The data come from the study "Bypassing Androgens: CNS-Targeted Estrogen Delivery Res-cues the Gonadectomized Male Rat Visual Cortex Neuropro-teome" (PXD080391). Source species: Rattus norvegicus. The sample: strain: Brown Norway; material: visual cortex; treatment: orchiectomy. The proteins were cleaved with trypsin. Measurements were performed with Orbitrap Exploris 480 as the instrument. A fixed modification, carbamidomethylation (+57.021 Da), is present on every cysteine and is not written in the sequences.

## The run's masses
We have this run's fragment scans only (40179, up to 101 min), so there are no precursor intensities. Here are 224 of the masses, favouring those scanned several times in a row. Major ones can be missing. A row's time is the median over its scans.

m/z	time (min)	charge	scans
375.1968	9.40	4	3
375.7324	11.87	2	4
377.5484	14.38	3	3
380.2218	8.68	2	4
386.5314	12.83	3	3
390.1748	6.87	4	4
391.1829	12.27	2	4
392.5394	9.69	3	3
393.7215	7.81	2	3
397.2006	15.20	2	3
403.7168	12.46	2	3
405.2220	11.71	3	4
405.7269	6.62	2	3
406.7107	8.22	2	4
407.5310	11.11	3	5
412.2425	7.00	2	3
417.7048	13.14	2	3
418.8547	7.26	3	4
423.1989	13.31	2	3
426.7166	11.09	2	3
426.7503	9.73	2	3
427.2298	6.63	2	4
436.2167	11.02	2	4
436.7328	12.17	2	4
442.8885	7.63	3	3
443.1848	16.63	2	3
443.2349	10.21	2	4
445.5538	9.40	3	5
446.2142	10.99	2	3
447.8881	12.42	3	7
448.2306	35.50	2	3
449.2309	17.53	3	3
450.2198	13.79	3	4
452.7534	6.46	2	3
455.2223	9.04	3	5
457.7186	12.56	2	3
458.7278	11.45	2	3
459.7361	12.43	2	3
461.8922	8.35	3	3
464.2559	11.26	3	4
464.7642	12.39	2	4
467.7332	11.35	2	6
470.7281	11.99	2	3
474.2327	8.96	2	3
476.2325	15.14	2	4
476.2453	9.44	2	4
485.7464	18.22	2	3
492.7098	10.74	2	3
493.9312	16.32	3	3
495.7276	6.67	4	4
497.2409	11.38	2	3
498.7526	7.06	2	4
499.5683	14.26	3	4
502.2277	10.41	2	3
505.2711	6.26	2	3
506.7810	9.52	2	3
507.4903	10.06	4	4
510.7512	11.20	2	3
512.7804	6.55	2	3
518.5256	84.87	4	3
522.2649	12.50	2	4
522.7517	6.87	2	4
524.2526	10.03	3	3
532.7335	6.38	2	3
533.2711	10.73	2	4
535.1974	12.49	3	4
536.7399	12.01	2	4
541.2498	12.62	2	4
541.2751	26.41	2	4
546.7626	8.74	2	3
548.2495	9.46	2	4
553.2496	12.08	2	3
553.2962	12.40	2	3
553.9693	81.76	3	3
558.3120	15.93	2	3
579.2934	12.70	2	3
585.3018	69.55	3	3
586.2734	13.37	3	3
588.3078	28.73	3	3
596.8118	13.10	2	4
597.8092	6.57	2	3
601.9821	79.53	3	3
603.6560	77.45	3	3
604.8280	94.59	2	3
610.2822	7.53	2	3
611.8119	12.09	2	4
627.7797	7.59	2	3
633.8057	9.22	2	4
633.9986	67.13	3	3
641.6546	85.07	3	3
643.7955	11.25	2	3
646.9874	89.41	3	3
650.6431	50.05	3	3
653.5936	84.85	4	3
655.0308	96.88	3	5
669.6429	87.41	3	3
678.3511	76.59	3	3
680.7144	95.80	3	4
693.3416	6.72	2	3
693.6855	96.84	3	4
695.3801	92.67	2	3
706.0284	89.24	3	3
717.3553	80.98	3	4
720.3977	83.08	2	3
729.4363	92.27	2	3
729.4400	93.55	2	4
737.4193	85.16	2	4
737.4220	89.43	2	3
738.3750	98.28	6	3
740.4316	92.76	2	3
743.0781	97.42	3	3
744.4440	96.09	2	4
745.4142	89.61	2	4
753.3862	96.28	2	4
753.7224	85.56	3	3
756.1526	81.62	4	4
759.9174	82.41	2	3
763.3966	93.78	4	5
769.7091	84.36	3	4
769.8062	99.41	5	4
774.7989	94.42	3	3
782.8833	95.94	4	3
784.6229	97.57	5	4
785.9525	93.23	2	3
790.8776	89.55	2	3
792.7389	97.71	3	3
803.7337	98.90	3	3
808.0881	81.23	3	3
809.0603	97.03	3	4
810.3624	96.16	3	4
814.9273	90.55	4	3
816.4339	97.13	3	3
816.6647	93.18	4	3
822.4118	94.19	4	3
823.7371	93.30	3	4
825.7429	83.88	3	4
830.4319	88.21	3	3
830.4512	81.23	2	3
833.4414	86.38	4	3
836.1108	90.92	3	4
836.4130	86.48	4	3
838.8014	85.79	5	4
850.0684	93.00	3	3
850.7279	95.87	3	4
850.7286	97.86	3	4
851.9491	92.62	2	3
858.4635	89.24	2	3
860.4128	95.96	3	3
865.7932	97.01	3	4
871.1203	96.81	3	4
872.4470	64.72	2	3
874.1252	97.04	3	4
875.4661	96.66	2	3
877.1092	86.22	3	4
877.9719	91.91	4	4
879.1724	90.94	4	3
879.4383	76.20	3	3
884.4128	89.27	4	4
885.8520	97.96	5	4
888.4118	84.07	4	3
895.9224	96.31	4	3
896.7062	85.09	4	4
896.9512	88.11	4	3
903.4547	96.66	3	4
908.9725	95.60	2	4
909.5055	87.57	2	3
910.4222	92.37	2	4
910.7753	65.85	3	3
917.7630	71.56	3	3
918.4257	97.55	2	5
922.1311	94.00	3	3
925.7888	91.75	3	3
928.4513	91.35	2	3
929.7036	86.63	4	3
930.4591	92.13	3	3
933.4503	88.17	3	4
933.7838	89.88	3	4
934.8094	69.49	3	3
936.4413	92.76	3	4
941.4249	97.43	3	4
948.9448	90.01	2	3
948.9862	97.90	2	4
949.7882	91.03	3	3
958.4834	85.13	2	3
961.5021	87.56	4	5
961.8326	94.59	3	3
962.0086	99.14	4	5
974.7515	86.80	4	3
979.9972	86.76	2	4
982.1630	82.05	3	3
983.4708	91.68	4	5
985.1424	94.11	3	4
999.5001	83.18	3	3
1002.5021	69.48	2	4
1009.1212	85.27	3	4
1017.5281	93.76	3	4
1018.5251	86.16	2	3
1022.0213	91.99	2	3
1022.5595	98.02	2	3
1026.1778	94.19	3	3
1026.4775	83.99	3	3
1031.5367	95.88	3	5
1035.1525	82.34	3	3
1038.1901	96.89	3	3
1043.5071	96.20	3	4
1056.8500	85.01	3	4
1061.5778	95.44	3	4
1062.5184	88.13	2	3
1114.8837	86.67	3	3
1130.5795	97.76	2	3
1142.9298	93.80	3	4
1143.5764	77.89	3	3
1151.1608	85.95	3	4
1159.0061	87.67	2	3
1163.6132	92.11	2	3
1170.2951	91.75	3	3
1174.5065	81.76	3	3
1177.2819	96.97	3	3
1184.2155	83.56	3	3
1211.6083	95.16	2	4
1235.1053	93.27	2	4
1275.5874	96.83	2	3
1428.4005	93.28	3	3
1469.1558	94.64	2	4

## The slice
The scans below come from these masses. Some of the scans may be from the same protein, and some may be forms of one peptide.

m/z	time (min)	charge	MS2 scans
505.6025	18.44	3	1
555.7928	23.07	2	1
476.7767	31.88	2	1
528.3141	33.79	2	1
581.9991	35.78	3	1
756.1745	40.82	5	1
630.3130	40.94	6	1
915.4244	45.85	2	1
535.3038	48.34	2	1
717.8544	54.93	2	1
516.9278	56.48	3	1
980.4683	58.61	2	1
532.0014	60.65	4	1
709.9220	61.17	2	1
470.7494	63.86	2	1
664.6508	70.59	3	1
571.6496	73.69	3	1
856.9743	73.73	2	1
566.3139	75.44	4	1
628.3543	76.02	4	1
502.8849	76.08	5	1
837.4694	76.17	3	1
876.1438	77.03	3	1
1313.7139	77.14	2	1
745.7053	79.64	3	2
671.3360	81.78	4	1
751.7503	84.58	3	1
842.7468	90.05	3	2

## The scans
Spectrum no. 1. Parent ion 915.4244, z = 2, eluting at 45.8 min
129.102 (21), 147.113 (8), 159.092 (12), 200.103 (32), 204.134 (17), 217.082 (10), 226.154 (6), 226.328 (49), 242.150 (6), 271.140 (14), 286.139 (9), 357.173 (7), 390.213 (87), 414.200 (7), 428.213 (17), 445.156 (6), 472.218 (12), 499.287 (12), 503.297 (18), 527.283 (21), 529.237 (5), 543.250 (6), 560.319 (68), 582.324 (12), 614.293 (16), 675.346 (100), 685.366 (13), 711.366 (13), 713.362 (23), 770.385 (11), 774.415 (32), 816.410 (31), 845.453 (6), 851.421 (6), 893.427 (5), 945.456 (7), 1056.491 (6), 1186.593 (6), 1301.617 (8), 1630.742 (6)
Match: AQAEEDLQEPKGDLAES
Match probability: 90%
Lower-ranked matches: none
Labelled peaks: b2 (200.103), y2-H2O (217.082), b3 (271.140), y8 (816.410), y9 (945.456), y10-NH3 (1056.491), y11 (1186.593), y12 (1301.617), y15 (1630.742)

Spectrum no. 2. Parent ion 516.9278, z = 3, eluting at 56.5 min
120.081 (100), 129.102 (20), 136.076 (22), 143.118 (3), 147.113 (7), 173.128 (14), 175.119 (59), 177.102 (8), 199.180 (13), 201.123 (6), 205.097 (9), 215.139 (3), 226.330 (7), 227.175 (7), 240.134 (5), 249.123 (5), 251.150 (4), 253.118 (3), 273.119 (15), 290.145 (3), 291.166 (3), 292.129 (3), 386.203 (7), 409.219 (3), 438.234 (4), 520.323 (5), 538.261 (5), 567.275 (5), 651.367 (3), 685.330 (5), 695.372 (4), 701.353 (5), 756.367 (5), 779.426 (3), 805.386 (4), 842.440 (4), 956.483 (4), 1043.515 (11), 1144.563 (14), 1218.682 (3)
Match: FGSLTSNFKEFGSK
Match probability: 99%
Lower-ranked matches: none
Labelled peaks: immonium F (120.081), y1-H2O (129.102), y1 (147.113), internal SL-CO (173.128), a2 (177.102), internal SL (201.123), b2 (205.097), internal LT (215.139), y3 (291.166), b3 (292.129), y4 (438.234), y5 (567.275), y6 (695.372), y13(2+) (701.353), y7 (842.440), y8 (956.483), y9 (1043.515), y10 (1144.563)

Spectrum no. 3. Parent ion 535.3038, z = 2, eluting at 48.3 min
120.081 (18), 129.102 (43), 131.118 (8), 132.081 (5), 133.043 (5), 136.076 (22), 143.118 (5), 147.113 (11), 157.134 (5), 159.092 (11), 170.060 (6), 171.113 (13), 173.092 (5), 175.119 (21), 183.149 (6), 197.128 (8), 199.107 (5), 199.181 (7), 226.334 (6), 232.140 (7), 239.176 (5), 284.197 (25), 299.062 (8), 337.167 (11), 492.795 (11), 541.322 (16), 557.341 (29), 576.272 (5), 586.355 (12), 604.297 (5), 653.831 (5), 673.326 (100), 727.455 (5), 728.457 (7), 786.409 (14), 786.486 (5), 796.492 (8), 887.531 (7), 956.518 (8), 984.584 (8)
Match: LGIIPNTEGR
Match probability: 99%
Lower-ranked matches: none
Labelled peaks: a2 (143.118), b2 (171.113), y1 (175.119), y2 (232.140), b3 (284.197), y6(2+) (337.167), y5 (576.272), y6 (673.326), y7 (786.409), y9 (956.518)
Likely co-fragmented peptide: WLHCMTDDPPTTKPLTAR/4 at m/z 535.76, with y5 (557.341), y7 (786.486), y8 (887.531), y9 (984.584)

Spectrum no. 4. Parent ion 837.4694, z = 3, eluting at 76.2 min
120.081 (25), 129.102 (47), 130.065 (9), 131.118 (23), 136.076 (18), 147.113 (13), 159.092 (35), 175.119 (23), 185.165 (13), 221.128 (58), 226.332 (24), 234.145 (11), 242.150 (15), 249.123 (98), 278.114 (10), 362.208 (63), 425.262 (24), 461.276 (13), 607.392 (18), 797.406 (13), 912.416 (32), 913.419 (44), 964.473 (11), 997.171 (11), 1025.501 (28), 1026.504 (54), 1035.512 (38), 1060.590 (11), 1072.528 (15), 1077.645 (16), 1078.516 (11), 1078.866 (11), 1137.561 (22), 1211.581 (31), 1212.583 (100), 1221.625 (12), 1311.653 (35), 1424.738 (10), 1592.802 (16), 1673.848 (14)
Match: KGSLSTNEFKELVTQQLPHLLK
Match probability: 60%
Lower-ranked matches: none
Labelled peaks: immonium F (120.081), y1-H2O (129.102), y1 (147.113), y5 (607.392), b9 (964.473), y9 (1077.645)
Likely co-fragmented peptide: TFLVWINEEDHLR/2 at m/z 836.43, with y1 (175.119), b2 (249.123), b3 (362.208), y3 (425.262), b4 (461.276), y7 (912.416), y8 (1025.501), y9 (1211.581)

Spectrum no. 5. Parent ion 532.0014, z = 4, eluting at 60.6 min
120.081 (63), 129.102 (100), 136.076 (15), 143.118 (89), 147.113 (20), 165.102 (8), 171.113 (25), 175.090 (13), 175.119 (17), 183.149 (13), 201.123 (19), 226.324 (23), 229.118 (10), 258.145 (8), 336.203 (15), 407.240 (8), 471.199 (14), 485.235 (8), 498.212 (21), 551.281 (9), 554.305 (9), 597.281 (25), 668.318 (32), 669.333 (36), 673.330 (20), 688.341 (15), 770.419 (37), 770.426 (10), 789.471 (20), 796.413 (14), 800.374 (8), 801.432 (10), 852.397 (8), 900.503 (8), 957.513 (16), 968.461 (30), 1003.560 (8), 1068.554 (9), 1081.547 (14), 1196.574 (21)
Match: VVHAFDMEDLGDKAVYCR
Match probability: 99%
Lower-ranked matches: none
Labelled peaks: immonium F (120.081), immonium Y (136.076), y1 (175.119), b3 (336.203), b4 (407.240), internal HAFD (471.199), y3 (498.212), b5 (554.305), y4 (597.281), y5 (668.318), b6 (669.333), y6 (796.413), b7 (800.374), y8 (968.461), y9 (1081.547), y10 (1196.574)

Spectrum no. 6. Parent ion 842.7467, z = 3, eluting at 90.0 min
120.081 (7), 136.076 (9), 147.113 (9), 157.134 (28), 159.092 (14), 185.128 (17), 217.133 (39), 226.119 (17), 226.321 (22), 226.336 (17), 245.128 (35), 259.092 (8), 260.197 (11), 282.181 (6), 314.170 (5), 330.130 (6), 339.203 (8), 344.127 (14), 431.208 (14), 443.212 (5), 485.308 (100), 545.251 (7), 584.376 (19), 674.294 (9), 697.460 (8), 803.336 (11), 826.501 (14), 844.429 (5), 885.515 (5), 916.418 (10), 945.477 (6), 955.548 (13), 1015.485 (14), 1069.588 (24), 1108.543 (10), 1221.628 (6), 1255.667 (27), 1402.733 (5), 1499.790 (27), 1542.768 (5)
Match: LAEEVPMDVASYLYTGDFHQLK
Match probability: 90%
Lower-ranked matches: none
Labelled peaks: immonium F (120.081), immonium Y (136.076), y1 (147.113), a2 (157.134), b2 (185.128), y2 (260.197), b3 (314.170), internal AEE (330.130), internal PMD (344.127), b4 (443.212), y7 (844.429), y8 (945.477), y9 (1108.543), y10 (1221.628), y13 (1542.768)
Likely co-fragmented peptide: ALPFWNEEIVPQIK/2 at m/z 842.46, with b3 (282.181), y4 (485.308), y5 (584.376), y6 (697.460), y7 (826.501), y8 (955.548), y9 (1069.588), y10 (1255.667), y11 (1402.733), y12 (1499.790)

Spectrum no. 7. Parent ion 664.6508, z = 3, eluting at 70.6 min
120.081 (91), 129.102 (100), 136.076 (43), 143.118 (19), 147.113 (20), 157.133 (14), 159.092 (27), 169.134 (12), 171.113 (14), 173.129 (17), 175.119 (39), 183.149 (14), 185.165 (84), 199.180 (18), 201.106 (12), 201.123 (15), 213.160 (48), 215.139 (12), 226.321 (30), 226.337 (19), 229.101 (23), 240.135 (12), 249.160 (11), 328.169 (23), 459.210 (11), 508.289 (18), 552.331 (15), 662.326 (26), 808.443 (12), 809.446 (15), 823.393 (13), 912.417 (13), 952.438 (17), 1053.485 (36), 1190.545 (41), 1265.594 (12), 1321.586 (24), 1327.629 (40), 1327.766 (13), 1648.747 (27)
Match: VIMPMVMHTEAEDVSFR
Match probability: 99%
Lower-ranked matches: none
Labelled peaks: immonium F (120.081), y1 (175.119), a2 (185.165), internal MP-CO (201.106), b2 (213.160), internal MP (229.101), internal PMV (328.169), internal MPMV (459.210), y4 (508.289), y7 (823.393), y8 (952.438), y9 (1053.485), y10 (1190.545), y11 (1321.586), y14 (1648.747)

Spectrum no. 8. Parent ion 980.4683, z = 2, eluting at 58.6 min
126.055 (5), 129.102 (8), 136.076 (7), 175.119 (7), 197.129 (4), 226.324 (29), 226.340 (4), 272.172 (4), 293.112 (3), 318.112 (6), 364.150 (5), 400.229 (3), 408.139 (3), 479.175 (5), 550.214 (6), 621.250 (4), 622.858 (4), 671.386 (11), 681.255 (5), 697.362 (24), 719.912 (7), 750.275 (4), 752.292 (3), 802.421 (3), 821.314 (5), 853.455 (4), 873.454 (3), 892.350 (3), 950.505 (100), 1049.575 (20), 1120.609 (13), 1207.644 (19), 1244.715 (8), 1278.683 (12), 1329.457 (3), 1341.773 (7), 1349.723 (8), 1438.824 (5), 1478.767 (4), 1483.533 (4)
Match: MADYEAASAVPGVPAEQPR at M+1
Match probability: 99%
Lower-ranked matches: none
Labelled peaks: immonium Y (136.076), y1 (175.119), internal VP (197.129), y2 (272.172), internal YE (293.112), b3 (318.112), internal YEA (364.150), y3 (400.229), internal DYE (408.139), internal ADYE (479.175), b6 (681.255), y6 (697.362), b7 (752.292), b8-H2O (821.314), y8 (853.455), b9-H2O (892.350), y9 (950.505), y10 (1049.575), y11 (1120.609), y12 (1207.644), y13 (1278.683), y14 (1349.723), y15 (1478.767)

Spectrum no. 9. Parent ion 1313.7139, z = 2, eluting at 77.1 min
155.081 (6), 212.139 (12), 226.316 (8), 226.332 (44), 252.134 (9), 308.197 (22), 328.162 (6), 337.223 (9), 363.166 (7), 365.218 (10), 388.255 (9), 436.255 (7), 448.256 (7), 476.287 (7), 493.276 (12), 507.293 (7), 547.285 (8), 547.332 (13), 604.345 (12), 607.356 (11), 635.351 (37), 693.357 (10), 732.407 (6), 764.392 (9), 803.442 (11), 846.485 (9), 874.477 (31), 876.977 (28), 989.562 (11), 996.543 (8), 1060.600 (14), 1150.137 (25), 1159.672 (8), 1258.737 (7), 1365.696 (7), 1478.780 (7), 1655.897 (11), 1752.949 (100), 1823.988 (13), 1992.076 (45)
Match: AAQGPPLPAAPPNADVVASTQTALLQK
Match probability: 90%
Lower-ranked matches: none
Labelled peaks: internal GP (155.081), internal GPP (252.134), internal PPL (308.197), b4 (328.162), internal GPPL (365.218), y3 (388.255), internal PPLPA (476.287), a7 (607.356), b7 (635.351), b8 (732.407), b9 (803.442), a10 (846.485), b10 (874.477), y17(2+) (876.977), y9 (989.562), y20(2+) (996.543), y10 (1060.600), y23(2+) (1150.137), y11 (1159.672), y12 (1258.737), y16 (1655.897), y17 (1752.949), y18 (1823.988), y20 (1992.076)

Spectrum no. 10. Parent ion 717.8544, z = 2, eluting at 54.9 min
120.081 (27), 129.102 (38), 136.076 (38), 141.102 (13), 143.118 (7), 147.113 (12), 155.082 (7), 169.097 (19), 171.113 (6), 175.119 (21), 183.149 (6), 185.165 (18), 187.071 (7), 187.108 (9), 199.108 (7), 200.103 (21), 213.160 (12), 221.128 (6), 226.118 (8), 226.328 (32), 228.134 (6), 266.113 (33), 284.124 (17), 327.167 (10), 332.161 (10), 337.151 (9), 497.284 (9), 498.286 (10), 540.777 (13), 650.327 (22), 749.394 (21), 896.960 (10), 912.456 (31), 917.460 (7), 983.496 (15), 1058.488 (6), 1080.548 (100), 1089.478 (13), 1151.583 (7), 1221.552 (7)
Match: EGPAPAYVSSGPFR
Match probability: 99%
Lower-ranked matches: none
Labelled peaks: immonium F (120.081), immonium Y (136.076), internal PA-CO (141.102), internal GP (155.082), internal PA (169.097), y1 (175.119), b2 (187.071), internal VS (187.108), internal GPA (226.118), b3-H2O (266.113), b3 (284.124), internal PAY (332.161), b4-H2O (337.151), y10(2+) (540.777), y6 (650.327), y7 (749.394), y8 (912.456), y9 (983.496), y10 (1080.548), y11 (1151.583)

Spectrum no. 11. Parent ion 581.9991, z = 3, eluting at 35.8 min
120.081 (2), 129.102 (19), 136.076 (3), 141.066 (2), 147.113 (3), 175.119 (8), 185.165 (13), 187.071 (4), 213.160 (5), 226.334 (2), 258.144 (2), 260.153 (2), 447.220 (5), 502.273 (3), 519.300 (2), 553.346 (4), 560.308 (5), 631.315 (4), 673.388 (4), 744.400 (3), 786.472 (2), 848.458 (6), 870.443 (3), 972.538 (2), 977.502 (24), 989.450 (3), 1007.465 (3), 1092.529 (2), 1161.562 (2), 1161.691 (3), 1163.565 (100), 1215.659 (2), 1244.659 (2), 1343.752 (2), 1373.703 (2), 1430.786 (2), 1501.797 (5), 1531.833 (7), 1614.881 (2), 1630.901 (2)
Match: LVTSKGDKELLIGNEK
Match probability: 99%
Lower-ranked matches: none
Labelled peaks: y1-H2O (129.102), y1 (147.113), a2 (185.165), b2 (213.160), y2-H2O (258.144), y4 (447.220), y5 (560.308), y6 (673.388), y7 (786.472), y11 (1215.659), y12 (1343.752), y13 (1430.786), y14 (1531.833), y15 (1630.901)

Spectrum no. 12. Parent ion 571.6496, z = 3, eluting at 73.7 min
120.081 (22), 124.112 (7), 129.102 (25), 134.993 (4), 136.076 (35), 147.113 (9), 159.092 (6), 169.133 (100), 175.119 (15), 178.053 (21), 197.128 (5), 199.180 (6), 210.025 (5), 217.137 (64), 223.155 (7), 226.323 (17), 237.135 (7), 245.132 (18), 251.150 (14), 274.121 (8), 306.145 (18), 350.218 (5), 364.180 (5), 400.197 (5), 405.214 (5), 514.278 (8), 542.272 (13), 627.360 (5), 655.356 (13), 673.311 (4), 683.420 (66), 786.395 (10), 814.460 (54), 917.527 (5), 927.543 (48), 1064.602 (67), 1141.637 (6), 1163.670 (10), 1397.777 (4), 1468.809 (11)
Match: LMAAYVHLMPALVQR
Match probability: 99%
Lower-ranked matches: none
Labelled peaks: immonium Y (136.076), y1 (175.119), a2 (217.137), internal HL-CO (223.155), internal VH (237.135), b2 (245.132), internal HL (251.150), internal MAA (274.121), internal AAY (306.145), internal VHL (350.218), internal YVH (400.197), internal AAYV (405.214), y11-NH3(2+) (655.356), y6 (683.420), b7 (786.395), y7 (814.460), y8 (927.543), y9 (1064.602), y10 (1163.670), y12 (1397.777), y13 (1468.809)

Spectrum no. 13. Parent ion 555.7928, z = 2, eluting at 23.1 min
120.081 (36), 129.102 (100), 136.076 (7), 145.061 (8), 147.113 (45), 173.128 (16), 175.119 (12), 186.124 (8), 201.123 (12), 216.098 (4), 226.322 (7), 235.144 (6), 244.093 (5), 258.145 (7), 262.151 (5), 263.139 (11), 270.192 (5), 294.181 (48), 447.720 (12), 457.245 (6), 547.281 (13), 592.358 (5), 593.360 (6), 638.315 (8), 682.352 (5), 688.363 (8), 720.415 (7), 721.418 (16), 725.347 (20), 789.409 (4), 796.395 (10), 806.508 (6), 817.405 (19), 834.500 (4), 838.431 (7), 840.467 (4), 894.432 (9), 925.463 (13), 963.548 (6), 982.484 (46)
Match: KGSLSTNEFK
Match probability: 99%
Lower-ranked matches: none
Labelled peaks: immonium F (120.081), y1-H2O (129.102), internal GS (145.061), y1 (147.113), internal SL-CO (173.128), b2 (186.124), internal SL (201.123), internal TN (216.098), internal NE (244.093), internal GSL (258.145), y2 (294.181), p-NH3(2+) (547.281), y5 (638.315), b7 (688.363), y6 (725.347), a8 (789.409), b8 (817.405), y7 (838.431), y8 (925.463), y9 (982.484)

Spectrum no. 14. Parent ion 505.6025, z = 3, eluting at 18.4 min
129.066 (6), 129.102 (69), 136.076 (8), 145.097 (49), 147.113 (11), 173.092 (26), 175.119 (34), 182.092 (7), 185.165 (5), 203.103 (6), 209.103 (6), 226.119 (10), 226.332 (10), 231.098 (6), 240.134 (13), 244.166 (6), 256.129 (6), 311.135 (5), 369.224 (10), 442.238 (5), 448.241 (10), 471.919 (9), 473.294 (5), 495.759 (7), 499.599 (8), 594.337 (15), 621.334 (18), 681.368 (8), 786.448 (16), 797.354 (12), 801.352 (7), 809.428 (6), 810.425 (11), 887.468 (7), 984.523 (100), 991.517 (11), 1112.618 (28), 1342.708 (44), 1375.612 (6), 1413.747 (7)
Match: TATEKPGVEEAARR
Match probability: 99%
Lower-ranked matches: none
Labelled peaks: a2 (145.097), b2 (173.092), y1 (175.119), internal TE-CO (203.103), internal TE (231.098), b3-H2O (256.129), y12(3+) (448.241), y13(3+) (471.919), y4 (473.294), p-H2O(3+) (499.599), y11(2+) (621.334), y8 (887.468), y9 (984.523), y10 (1112.618), y12 (1342.708), y13 (1413.747)
Likely co-fragmented peptide: QAQSPQPPR/2 at m/z 504.76, with y3 (369.224), y5 (594.337), y6 (681.368), y7 (809.428)

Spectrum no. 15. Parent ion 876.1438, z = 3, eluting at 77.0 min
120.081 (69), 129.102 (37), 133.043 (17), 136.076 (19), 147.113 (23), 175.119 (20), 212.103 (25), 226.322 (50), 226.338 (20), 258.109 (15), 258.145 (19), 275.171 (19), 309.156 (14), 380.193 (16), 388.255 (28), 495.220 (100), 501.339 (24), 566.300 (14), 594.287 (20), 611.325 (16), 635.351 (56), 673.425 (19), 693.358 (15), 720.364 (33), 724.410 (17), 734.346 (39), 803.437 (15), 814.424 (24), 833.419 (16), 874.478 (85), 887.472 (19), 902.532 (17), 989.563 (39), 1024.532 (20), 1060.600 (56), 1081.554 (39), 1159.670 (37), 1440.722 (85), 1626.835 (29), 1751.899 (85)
The same neutral mass as scan 9, at another charge and at about the same time. Shared peaks include that scan's b7, b9, b10, y3, y9, y10 and y11.
Match: AAQGPPLPAAPPNADVVASTQTALLQK
Match probability: 90%
Lower-ranked matches: none
Labelled peaks: y1-H2O (129.102), y1 (147.113), y2-NH3 (258.145), y2 (275.171), internal PPN (309.156), internal QGPP (380.193), y3 (388.255), internal PPNAD (495.220), y4 (501.339), internal PPNADV (594.287), b7 (635.351), y6 (673.425), b9 (803.437), b10 (874.478), y8 (902.532), y9 (989.563), y10 (1060.600), y11 (1159.670)

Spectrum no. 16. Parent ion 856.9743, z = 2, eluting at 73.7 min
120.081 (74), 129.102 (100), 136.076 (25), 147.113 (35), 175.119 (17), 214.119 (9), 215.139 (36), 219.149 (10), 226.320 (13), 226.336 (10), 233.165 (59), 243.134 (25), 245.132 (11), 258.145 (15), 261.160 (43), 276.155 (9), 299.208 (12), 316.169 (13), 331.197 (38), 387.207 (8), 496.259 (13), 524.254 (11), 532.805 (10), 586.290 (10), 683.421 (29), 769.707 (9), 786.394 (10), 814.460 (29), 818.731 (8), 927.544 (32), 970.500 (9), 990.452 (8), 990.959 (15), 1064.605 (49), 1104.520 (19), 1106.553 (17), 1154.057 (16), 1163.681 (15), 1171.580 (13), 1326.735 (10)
Same neutral mass as scan 12, in a different charge state and at about the same time. Shared peaks include scan 12's b2, b7, y1, y6, y7, y8, y9 and y10.
Match: LMAAYVHLMPALVQR
Match probability: 99%
Lower-ranked matches: none
Labelled peaks: immonium Y (136.076), y1 (175.119), b2 (245.132), b3 (316.169), b4 (387.207), y9(2+) (532.805), y6 (683.421), b7 (786.394), y7 (814.460), y8 (927.544), y9 (1064.605), y10 (1163.681), y11 (1326.735)

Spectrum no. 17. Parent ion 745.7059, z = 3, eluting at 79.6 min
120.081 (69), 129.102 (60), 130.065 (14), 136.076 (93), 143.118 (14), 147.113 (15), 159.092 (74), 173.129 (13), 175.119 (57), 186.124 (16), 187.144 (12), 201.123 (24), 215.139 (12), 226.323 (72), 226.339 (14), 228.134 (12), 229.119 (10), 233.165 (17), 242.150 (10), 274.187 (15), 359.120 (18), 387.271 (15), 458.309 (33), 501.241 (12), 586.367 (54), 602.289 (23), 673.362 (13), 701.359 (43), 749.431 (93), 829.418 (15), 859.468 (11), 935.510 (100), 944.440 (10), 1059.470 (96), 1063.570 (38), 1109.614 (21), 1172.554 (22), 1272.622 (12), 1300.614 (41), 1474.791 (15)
Match: SREQTVQDDLQWYQALVR
Match probability: 90%
Lower-ranked matches: none
Labelled peaks: immonium Y (136.076), immonium W (159.092), internal TV-CO (173.129), y1 (175.119), internal TV (201.123), internal VQ (228.134), internal DL (229.119), internal LQ (242.150), y2 (274.187), internal QDD (359.120), y3 (387.271), y4 (458.309), b4 (501.241), y5 (586.367), b5 (602.289), a6 (673.362), b6 (701.359), y6 (749.431), b7 (829.418), y7 (935.510), b8 (944.440), b9 (1059.470), y8 (1063.570), b10 (1172.554), a11 (1272.622), b11 (1300.614)

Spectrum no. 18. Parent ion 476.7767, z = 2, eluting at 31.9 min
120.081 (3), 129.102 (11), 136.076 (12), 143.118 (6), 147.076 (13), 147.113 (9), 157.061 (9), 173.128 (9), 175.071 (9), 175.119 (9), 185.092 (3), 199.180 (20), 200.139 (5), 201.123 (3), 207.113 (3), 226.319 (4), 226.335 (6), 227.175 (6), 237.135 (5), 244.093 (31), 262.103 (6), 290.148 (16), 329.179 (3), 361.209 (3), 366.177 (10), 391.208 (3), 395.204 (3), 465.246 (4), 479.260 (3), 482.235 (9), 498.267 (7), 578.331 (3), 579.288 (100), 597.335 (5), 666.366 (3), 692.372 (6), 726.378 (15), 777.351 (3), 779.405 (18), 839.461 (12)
Match: ILEVHVDK
Match probability: 90%
Lower-ranked matches: IIEVHVDK - 10%
Labelled peaks, assuming the first: y1-H2O (129.102), y1 (147.113), a2 (199.180), b2 (227.175), y3 (361.209), y4 (498.267), y5 (597.335), y6 (726.378), y7 (839.461)
Likely co-fragmented peptide: SSSLPSYGR/2 at m/z 477.24, with b2 (175.071), y1 (175.119), b3 (262.103), y3 (395.204), y4 (482.235), y5 (579.288), y6 (692.372), y7 (779.405)

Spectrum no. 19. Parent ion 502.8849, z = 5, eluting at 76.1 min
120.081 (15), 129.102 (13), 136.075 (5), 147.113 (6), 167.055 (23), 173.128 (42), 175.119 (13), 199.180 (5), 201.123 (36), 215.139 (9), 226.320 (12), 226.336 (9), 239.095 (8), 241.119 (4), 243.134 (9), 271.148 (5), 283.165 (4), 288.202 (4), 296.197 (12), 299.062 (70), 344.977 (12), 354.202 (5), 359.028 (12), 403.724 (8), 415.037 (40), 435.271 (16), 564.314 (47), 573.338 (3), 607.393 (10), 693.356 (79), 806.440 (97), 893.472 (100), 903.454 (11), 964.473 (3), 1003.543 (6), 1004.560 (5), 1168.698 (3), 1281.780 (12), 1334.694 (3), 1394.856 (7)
Match: KGSLSTNEFKELVTQQLPHLLK
Match probability: 60%
Lower-ranked matches: none
Labelled peaks: immonium F (120.081), y1-H2O (129.102), y1 (147.113), y5 (607.393), b9 (964.473), b12 (1334.694)
Likely co-fragmented peptide: LSLEEFIR/2 at m/z 503.78, with y1 (175.119), b2 (201.123), y2 (288.202), y3 (435.271), y4 (564.314), y5 (693.356), y6 (806.440), y7 (893.472)

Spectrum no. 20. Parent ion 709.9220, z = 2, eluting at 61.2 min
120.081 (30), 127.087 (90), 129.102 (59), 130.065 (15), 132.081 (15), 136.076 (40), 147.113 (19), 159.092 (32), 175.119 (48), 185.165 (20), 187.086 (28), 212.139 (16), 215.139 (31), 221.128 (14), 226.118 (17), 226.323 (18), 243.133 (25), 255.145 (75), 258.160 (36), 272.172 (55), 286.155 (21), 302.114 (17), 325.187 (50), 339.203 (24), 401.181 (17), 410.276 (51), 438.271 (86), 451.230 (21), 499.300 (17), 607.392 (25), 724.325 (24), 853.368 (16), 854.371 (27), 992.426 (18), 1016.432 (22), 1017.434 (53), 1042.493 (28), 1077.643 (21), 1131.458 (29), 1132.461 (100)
Match: ELVTQQLPHLLK
Match probability: 90%
Lower-ranked matches: none
Labelled peaks: y1-H2O (129.102), y1 (147.113), a2 (215.139), b2 (243.133), y5 (607.392), y9 (1077.643)
Likely co-fragmented peptide: VWDYETGDFER/2 at m/z 708.81, with y1 (175.119), b2 (286.155), b3 (401.181), y3 (451.230), y6 (724.325), y7 (853.368), y8 (1016.432), y9 (1131.458)

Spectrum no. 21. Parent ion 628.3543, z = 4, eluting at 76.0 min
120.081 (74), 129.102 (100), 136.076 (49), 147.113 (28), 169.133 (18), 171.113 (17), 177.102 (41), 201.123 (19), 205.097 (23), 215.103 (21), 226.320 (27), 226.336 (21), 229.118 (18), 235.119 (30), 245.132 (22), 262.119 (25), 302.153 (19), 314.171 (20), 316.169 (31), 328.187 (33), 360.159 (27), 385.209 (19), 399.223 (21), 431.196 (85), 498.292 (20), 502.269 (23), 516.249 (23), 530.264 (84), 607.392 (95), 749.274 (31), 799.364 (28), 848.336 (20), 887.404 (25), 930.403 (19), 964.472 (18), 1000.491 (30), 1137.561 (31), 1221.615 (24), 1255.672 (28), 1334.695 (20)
Against scan 20, this peptide measures about 1091.56 Da heavier. Shared peaks include that scan's y1 and y5. Moved by the same mass: that scan's b2 to 1334.695 (b12 here).
Match: KGSLSTNEFKELVTQQLPHLLK
Match probability: 60%
Lower-ranked matches: none
Labelled peaks: immonium F (120.081), y1-H2O (129.102), y1 (147.113), y5 (607.392), b9 (964.472), b11 (1221.615), b12 (1334.695)

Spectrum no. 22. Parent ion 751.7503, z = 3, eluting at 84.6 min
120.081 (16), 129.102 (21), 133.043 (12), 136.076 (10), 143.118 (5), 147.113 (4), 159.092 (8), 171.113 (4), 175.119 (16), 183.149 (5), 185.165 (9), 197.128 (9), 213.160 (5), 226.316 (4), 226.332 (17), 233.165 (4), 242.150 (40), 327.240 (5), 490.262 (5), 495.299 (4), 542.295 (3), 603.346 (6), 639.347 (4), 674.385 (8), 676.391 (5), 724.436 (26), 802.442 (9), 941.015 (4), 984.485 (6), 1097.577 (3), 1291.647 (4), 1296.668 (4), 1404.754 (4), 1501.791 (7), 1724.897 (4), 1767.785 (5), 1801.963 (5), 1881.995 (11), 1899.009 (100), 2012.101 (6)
Match: AGLLPSGPRPGYTAIQALLSDR
Match probability: 90%
Lower-ranked matches: none
Labelled peaks: immonium Y (136.076), internal GL-CO (143.118), internal GL (171.113), y1 (175.119), b3 (242.150), y4 (490.262), y5 (603.346), y6 (674.385), y7 (802.442), y13 (1404.754), y17 (1801.963), y18-NH3 (1881.995), y18 (1899.009), y19 (2012.101)

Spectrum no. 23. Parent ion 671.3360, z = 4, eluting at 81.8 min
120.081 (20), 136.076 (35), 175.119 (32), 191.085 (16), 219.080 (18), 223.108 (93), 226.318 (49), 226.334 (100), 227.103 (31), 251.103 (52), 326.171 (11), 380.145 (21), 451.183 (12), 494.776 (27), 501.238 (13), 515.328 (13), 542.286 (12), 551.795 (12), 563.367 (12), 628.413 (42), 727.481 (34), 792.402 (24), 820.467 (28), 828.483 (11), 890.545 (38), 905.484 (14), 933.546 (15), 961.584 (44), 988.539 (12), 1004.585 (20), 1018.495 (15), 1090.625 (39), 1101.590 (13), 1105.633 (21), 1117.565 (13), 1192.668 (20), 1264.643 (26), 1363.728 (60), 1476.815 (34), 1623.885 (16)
Match: LAEEVPMDVASYLYTGDFHQLKR
Match probability: 60%
Lower-ranked matches: none
Labelled peaks: immonium F (120.081), immonium Y (136.076), y1 (175.119), b5 (542.286), y6 (828.483), y9 (1101.590), y10 (1264.643)
Likely co-fragmented peptide: SYEAYVLNIIR/2 at m/z 670.86, with b2 (251.103), b3 (380.145), b4 (451.183), y4 (515.328), y5 (628.413), y6 (727.481), y7 (890.545), y8 (961.584), y9 (1090.625)

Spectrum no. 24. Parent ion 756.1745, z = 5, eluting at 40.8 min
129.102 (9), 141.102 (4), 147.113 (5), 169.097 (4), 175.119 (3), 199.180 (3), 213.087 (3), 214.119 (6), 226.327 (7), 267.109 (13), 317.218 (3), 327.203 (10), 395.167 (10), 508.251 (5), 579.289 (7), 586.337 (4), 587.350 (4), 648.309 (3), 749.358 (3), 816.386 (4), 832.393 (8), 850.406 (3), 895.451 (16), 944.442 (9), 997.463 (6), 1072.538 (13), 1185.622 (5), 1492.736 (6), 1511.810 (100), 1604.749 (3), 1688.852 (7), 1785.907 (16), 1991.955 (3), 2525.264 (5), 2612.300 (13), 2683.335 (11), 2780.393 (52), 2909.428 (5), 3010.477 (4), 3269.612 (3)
Match: EHQLASTTEPASSSRPPSQPPVPRPEHCEGAAAGLK
Match probability: 90%
Lower-ranked matches: none
Labelled peaks: y1-H2O (129.102), internal PA-CO (141.102), y1 (147.113), internal PA (169.097), internal AAA (214.119), b2 (267.109), y3 (317.218), b3 (395.167), b4 (508.251), b5 (579.289), y7 (587.350), b6-H2O (648.309), b7-H2O (749.358), b8-H2O (850.406), b9 (997.463), y14 (1492.736), y16 (1688.852), y17 (1785.907), b19 (1991.955), y24 (2525.264), y25 (2612.300), y26 (2683.335), y27 (2780.393), y28 (2909.428), y29 (3010.477), y32 (3269.612)

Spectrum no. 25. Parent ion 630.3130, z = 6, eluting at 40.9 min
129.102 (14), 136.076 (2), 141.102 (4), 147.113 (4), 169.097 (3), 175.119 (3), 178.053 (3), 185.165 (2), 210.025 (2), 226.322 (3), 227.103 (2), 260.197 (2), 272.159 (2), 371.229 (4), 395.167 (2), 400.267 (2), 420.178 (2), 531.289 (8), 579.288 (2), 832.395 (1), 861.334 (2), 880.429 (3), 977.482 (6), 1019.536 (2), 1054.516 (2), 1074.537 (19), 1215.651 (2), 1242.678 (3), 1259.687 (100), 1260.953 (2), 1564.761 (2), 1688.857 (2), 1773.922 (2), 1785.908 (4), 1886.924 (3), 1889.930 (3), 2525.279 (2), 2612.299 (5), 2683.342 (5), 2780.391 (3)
Same neutral mass as scan 24, at another charge and at about the same time. Recurring here: scan 24's b5, y1, y16, y17, y24, y25, y26 and y27.
Match: EHQLASTTEPASSSRPPSQPPVPRPEHCEGAAAGLK
Match probability: 90%
Lower-ranked matches: none
Labelled peaks: y1-H2O (129.102), y1 (147.113), y2 (260.197), y4-NH3 (371.229), b3 (395.167), b5 (579.288), y16 (1688.857), y17 (1785.908), y24 (2525.279), y25 (2612.299), y26 (2683.342), y27 (2780.391)

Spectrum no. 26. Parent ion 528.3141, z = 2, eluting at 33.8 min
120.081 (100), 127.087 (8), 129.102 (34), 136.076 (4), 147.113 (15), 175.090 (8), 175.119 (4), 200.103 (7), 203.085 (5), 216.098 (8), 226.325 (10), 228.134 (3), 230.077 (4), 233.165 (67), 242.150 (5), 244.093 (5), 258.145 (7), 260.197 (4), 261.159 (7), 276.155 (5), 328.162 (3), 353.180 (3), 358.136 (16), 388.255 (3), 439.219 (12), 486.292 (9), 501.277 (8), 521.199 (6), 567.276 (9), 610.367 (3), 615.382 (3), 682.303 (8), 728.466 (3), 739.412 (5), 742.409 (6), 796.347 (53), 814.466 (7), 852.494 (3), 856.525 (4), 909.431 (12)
Match: AQQIQVLQK
Match probability: 90%
Lower-ranked matches: none
Labelled peaks: y1-H2O (129.102), y1 (147.113), b2 (200.103), y2-NH3 (258.145), b3 (328.162), y3 (388.255), y5 (615.382), y6 (728.466), y7 (856.525)
Likely co-fragmented peptide: FINDQYEK/2 at m/z 528.75, with b2 (261.159), y2 (276.155), y3 (439.219), y4 (567.276), y5 (682.303), y6 (796.347), y7 (909.431)

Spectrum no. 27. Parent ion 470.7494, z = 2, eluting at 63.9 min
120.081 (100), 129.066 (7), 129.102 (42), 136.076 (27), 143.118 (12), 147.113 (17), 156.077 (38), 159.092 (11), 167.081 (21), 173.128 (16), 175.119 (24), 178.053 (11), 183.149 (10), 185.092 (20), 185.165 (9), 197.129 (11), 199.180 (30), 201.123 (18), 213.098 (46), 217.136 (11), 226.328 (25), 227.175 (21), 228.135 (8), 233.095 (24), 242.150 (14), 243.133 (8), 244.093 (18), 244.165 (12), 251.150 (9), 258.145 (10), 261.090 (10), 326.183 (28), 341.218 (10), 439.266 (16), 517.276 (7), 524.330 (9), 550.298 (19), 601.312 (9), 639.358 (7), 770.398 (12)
Match: EMLQLLGH
Match probability: 99%
Lower-ranked matches: none
Labelled peaks: y1 (156.077), y2 (213.098), a2 (233.095), b2 (261.090), y3 (326.183), y4 (439.266), y5-NH3 (550.298)

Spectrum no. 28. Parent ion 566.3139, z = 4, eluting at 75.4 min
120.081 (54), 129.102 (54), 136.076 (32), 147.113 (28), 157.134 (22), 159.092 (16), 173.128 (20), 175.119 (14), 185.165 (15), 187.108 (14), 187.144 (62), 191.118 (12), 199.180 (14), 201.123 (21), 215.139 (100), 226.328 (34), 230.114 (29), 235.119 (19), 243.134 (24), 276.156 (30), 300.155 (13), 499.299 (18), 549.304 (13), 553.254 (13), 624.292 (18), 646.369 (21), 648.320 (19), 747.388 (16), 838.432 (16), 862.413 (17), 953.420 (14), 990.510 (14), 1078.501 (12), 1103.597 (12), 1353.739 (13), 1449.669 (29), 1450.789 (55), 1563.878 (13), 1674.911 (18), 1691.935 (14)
Compared with scan 20, the neutral mass is about 843.40 Da heavier. Shared peaks include scan 20's b2 and y1. Moved by the same mass: scan 20's y5 to 1450.789 (y13 here).
Match: ELVTQQLPHLLKDVGSLDEK
Match probability: 99%
Lower-ranked matches: none
Labelled peaks: y1-H2O (129.102), y1 (147.113), a2 (215.139), b2 (243.134), y2 (276.156), y6 (648.320), y7 (747.388), y8 (862.413), y9 (990.510), y10 (1103.597), y12 (1353.739), y13 (1450.789), y14 (1563.878), y15-NH3 (1674.911), y15 (1691.935)

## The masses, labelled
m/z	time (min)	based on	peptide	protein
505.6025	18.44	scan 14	TATEKPGVEEAARR	Fdxr
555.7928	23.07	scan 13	KGSLSTNEFK	S100a13
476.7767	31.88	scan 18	ILEVHVDK	Dnaja2
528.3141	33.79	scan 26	AQQIQVLQK	Fga
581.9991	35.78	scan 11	LVTSKGDKELLIGNEK	Fga
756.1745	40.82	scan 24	EHQLASTTEPASSSRPPSQPPVPRPEHCEGAAAGLK	Znrd2
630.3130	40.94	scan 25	EHQLASTTEPASSSRPPSQPPVPRPEHCEGAAAGLK	Znrd2
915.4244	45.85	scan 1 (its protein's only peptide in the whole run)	AQAEEDLQEPKGDLAES	Akap12 (rests on one peptide)
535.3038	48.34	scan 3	LGIIPNTEGR	Fdxr
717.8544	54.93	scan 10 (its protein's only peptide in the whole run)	EGPAPAYVSSGPFR	Coq8a (rests on one peptide)
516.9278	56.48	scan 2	FGSLTSNFKEFGSK	Fga
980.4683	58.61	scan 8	MADYEAASAVPGVPAEQPR at M+1	Timm10b
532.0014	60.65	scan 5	VVHAFDMEDLGDKAVYCR	Cisd1
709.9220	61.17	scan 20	ELVTQQLPHLLK	S100a13
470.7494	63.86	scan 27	EMLQLLGH	Fdxr
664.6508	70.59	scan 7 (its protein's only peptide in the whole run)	VIMPMVMHTEAEDVSFR	Nrxn3 (rests on one peptide)
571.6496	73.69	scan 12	LMAAYVHLMPALVQR	Timm10b
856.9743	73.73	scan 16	LMAAYVHLMPALVQR	Timm10b
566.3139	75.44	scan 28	ELVTQQLPHLLKDVGSLDEK	S100a13
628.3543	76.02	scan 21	KGSLSTNEFKELVTQQLPHLLK (uncertain)	S100a13, if the peptide is right
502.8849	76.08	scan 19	KGSLSTNEFKELVTQQLPHLLK (uncertain)	S100a13, if the peptide is right
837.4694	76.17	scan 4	KGSLSTNEFKELVTQQLPHLLK (uncertain)	S100a13, if the peptide is right
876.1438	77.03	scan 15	AAQGPPLPAAPPNADVVASTQTALLQK	Znrd2
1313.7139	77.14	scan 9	AAQGPPLPAAPPNADVVASTQTALLQK	Znrd2
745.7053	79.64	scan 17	SREQTVQDDLQWYQALVR	Gpr158
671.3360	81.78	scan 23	LAEEVPMDVASYLYTGDFHQLKR (uncertain)	Gpr158, if the peptide is right
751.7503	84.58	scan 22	AGLLPSGPRPGYTAIQALLSDR	Fdxr
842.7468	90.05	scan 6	LAEEVPMDVASYLYTGDFHQLK	Gpr158

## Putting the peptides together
- Scans 2, 11 and 26: 3 peptides of Fibrinogen alpha chain (Fga, P06399). These scans cover residues 150-158, 376-391 and 468-481 of its 782 residues.
- Scans 3, 14, 22 and 27: 4 peptides of NADPH:adrenodoxin oxidoreductase, mitochondrial (Fdxr, P56522). These scans cover residues 286-299, 380-389, 430-451 and 487-494 of its 494 residues.
- Scans 6 and 17: 2 peptides of Metabotropic glycine receptor (Gpr158, D4A6L0). These scans cover residues 74-95 and 145-162 of its 1202 residues. Scan 23 may belong here too.
- Scans 8, 12 and 16: 2 peptides of Mitochondrial import inner membrane translocase subunit Tim10 B (Timm10b, Q9R1B1). These scans cover residues 60-74 and 76-94 of its 100 residues.
- Scans 9, 15, 24 and 25: 2 peptides of Mammary tumor virus receptor 2, isoform CRA_a (Znrd2, A6HZ96). These scans cover residues 98-160 of its 199 residues.
- Scans 13, 20 and 28: 3 peptides of S100 calcium binding protein A13 (S100a13, A0ABK0L907). These scans cover residues 30-59 of its 98 residues. Scans 4, 19 and 21 may belong here too.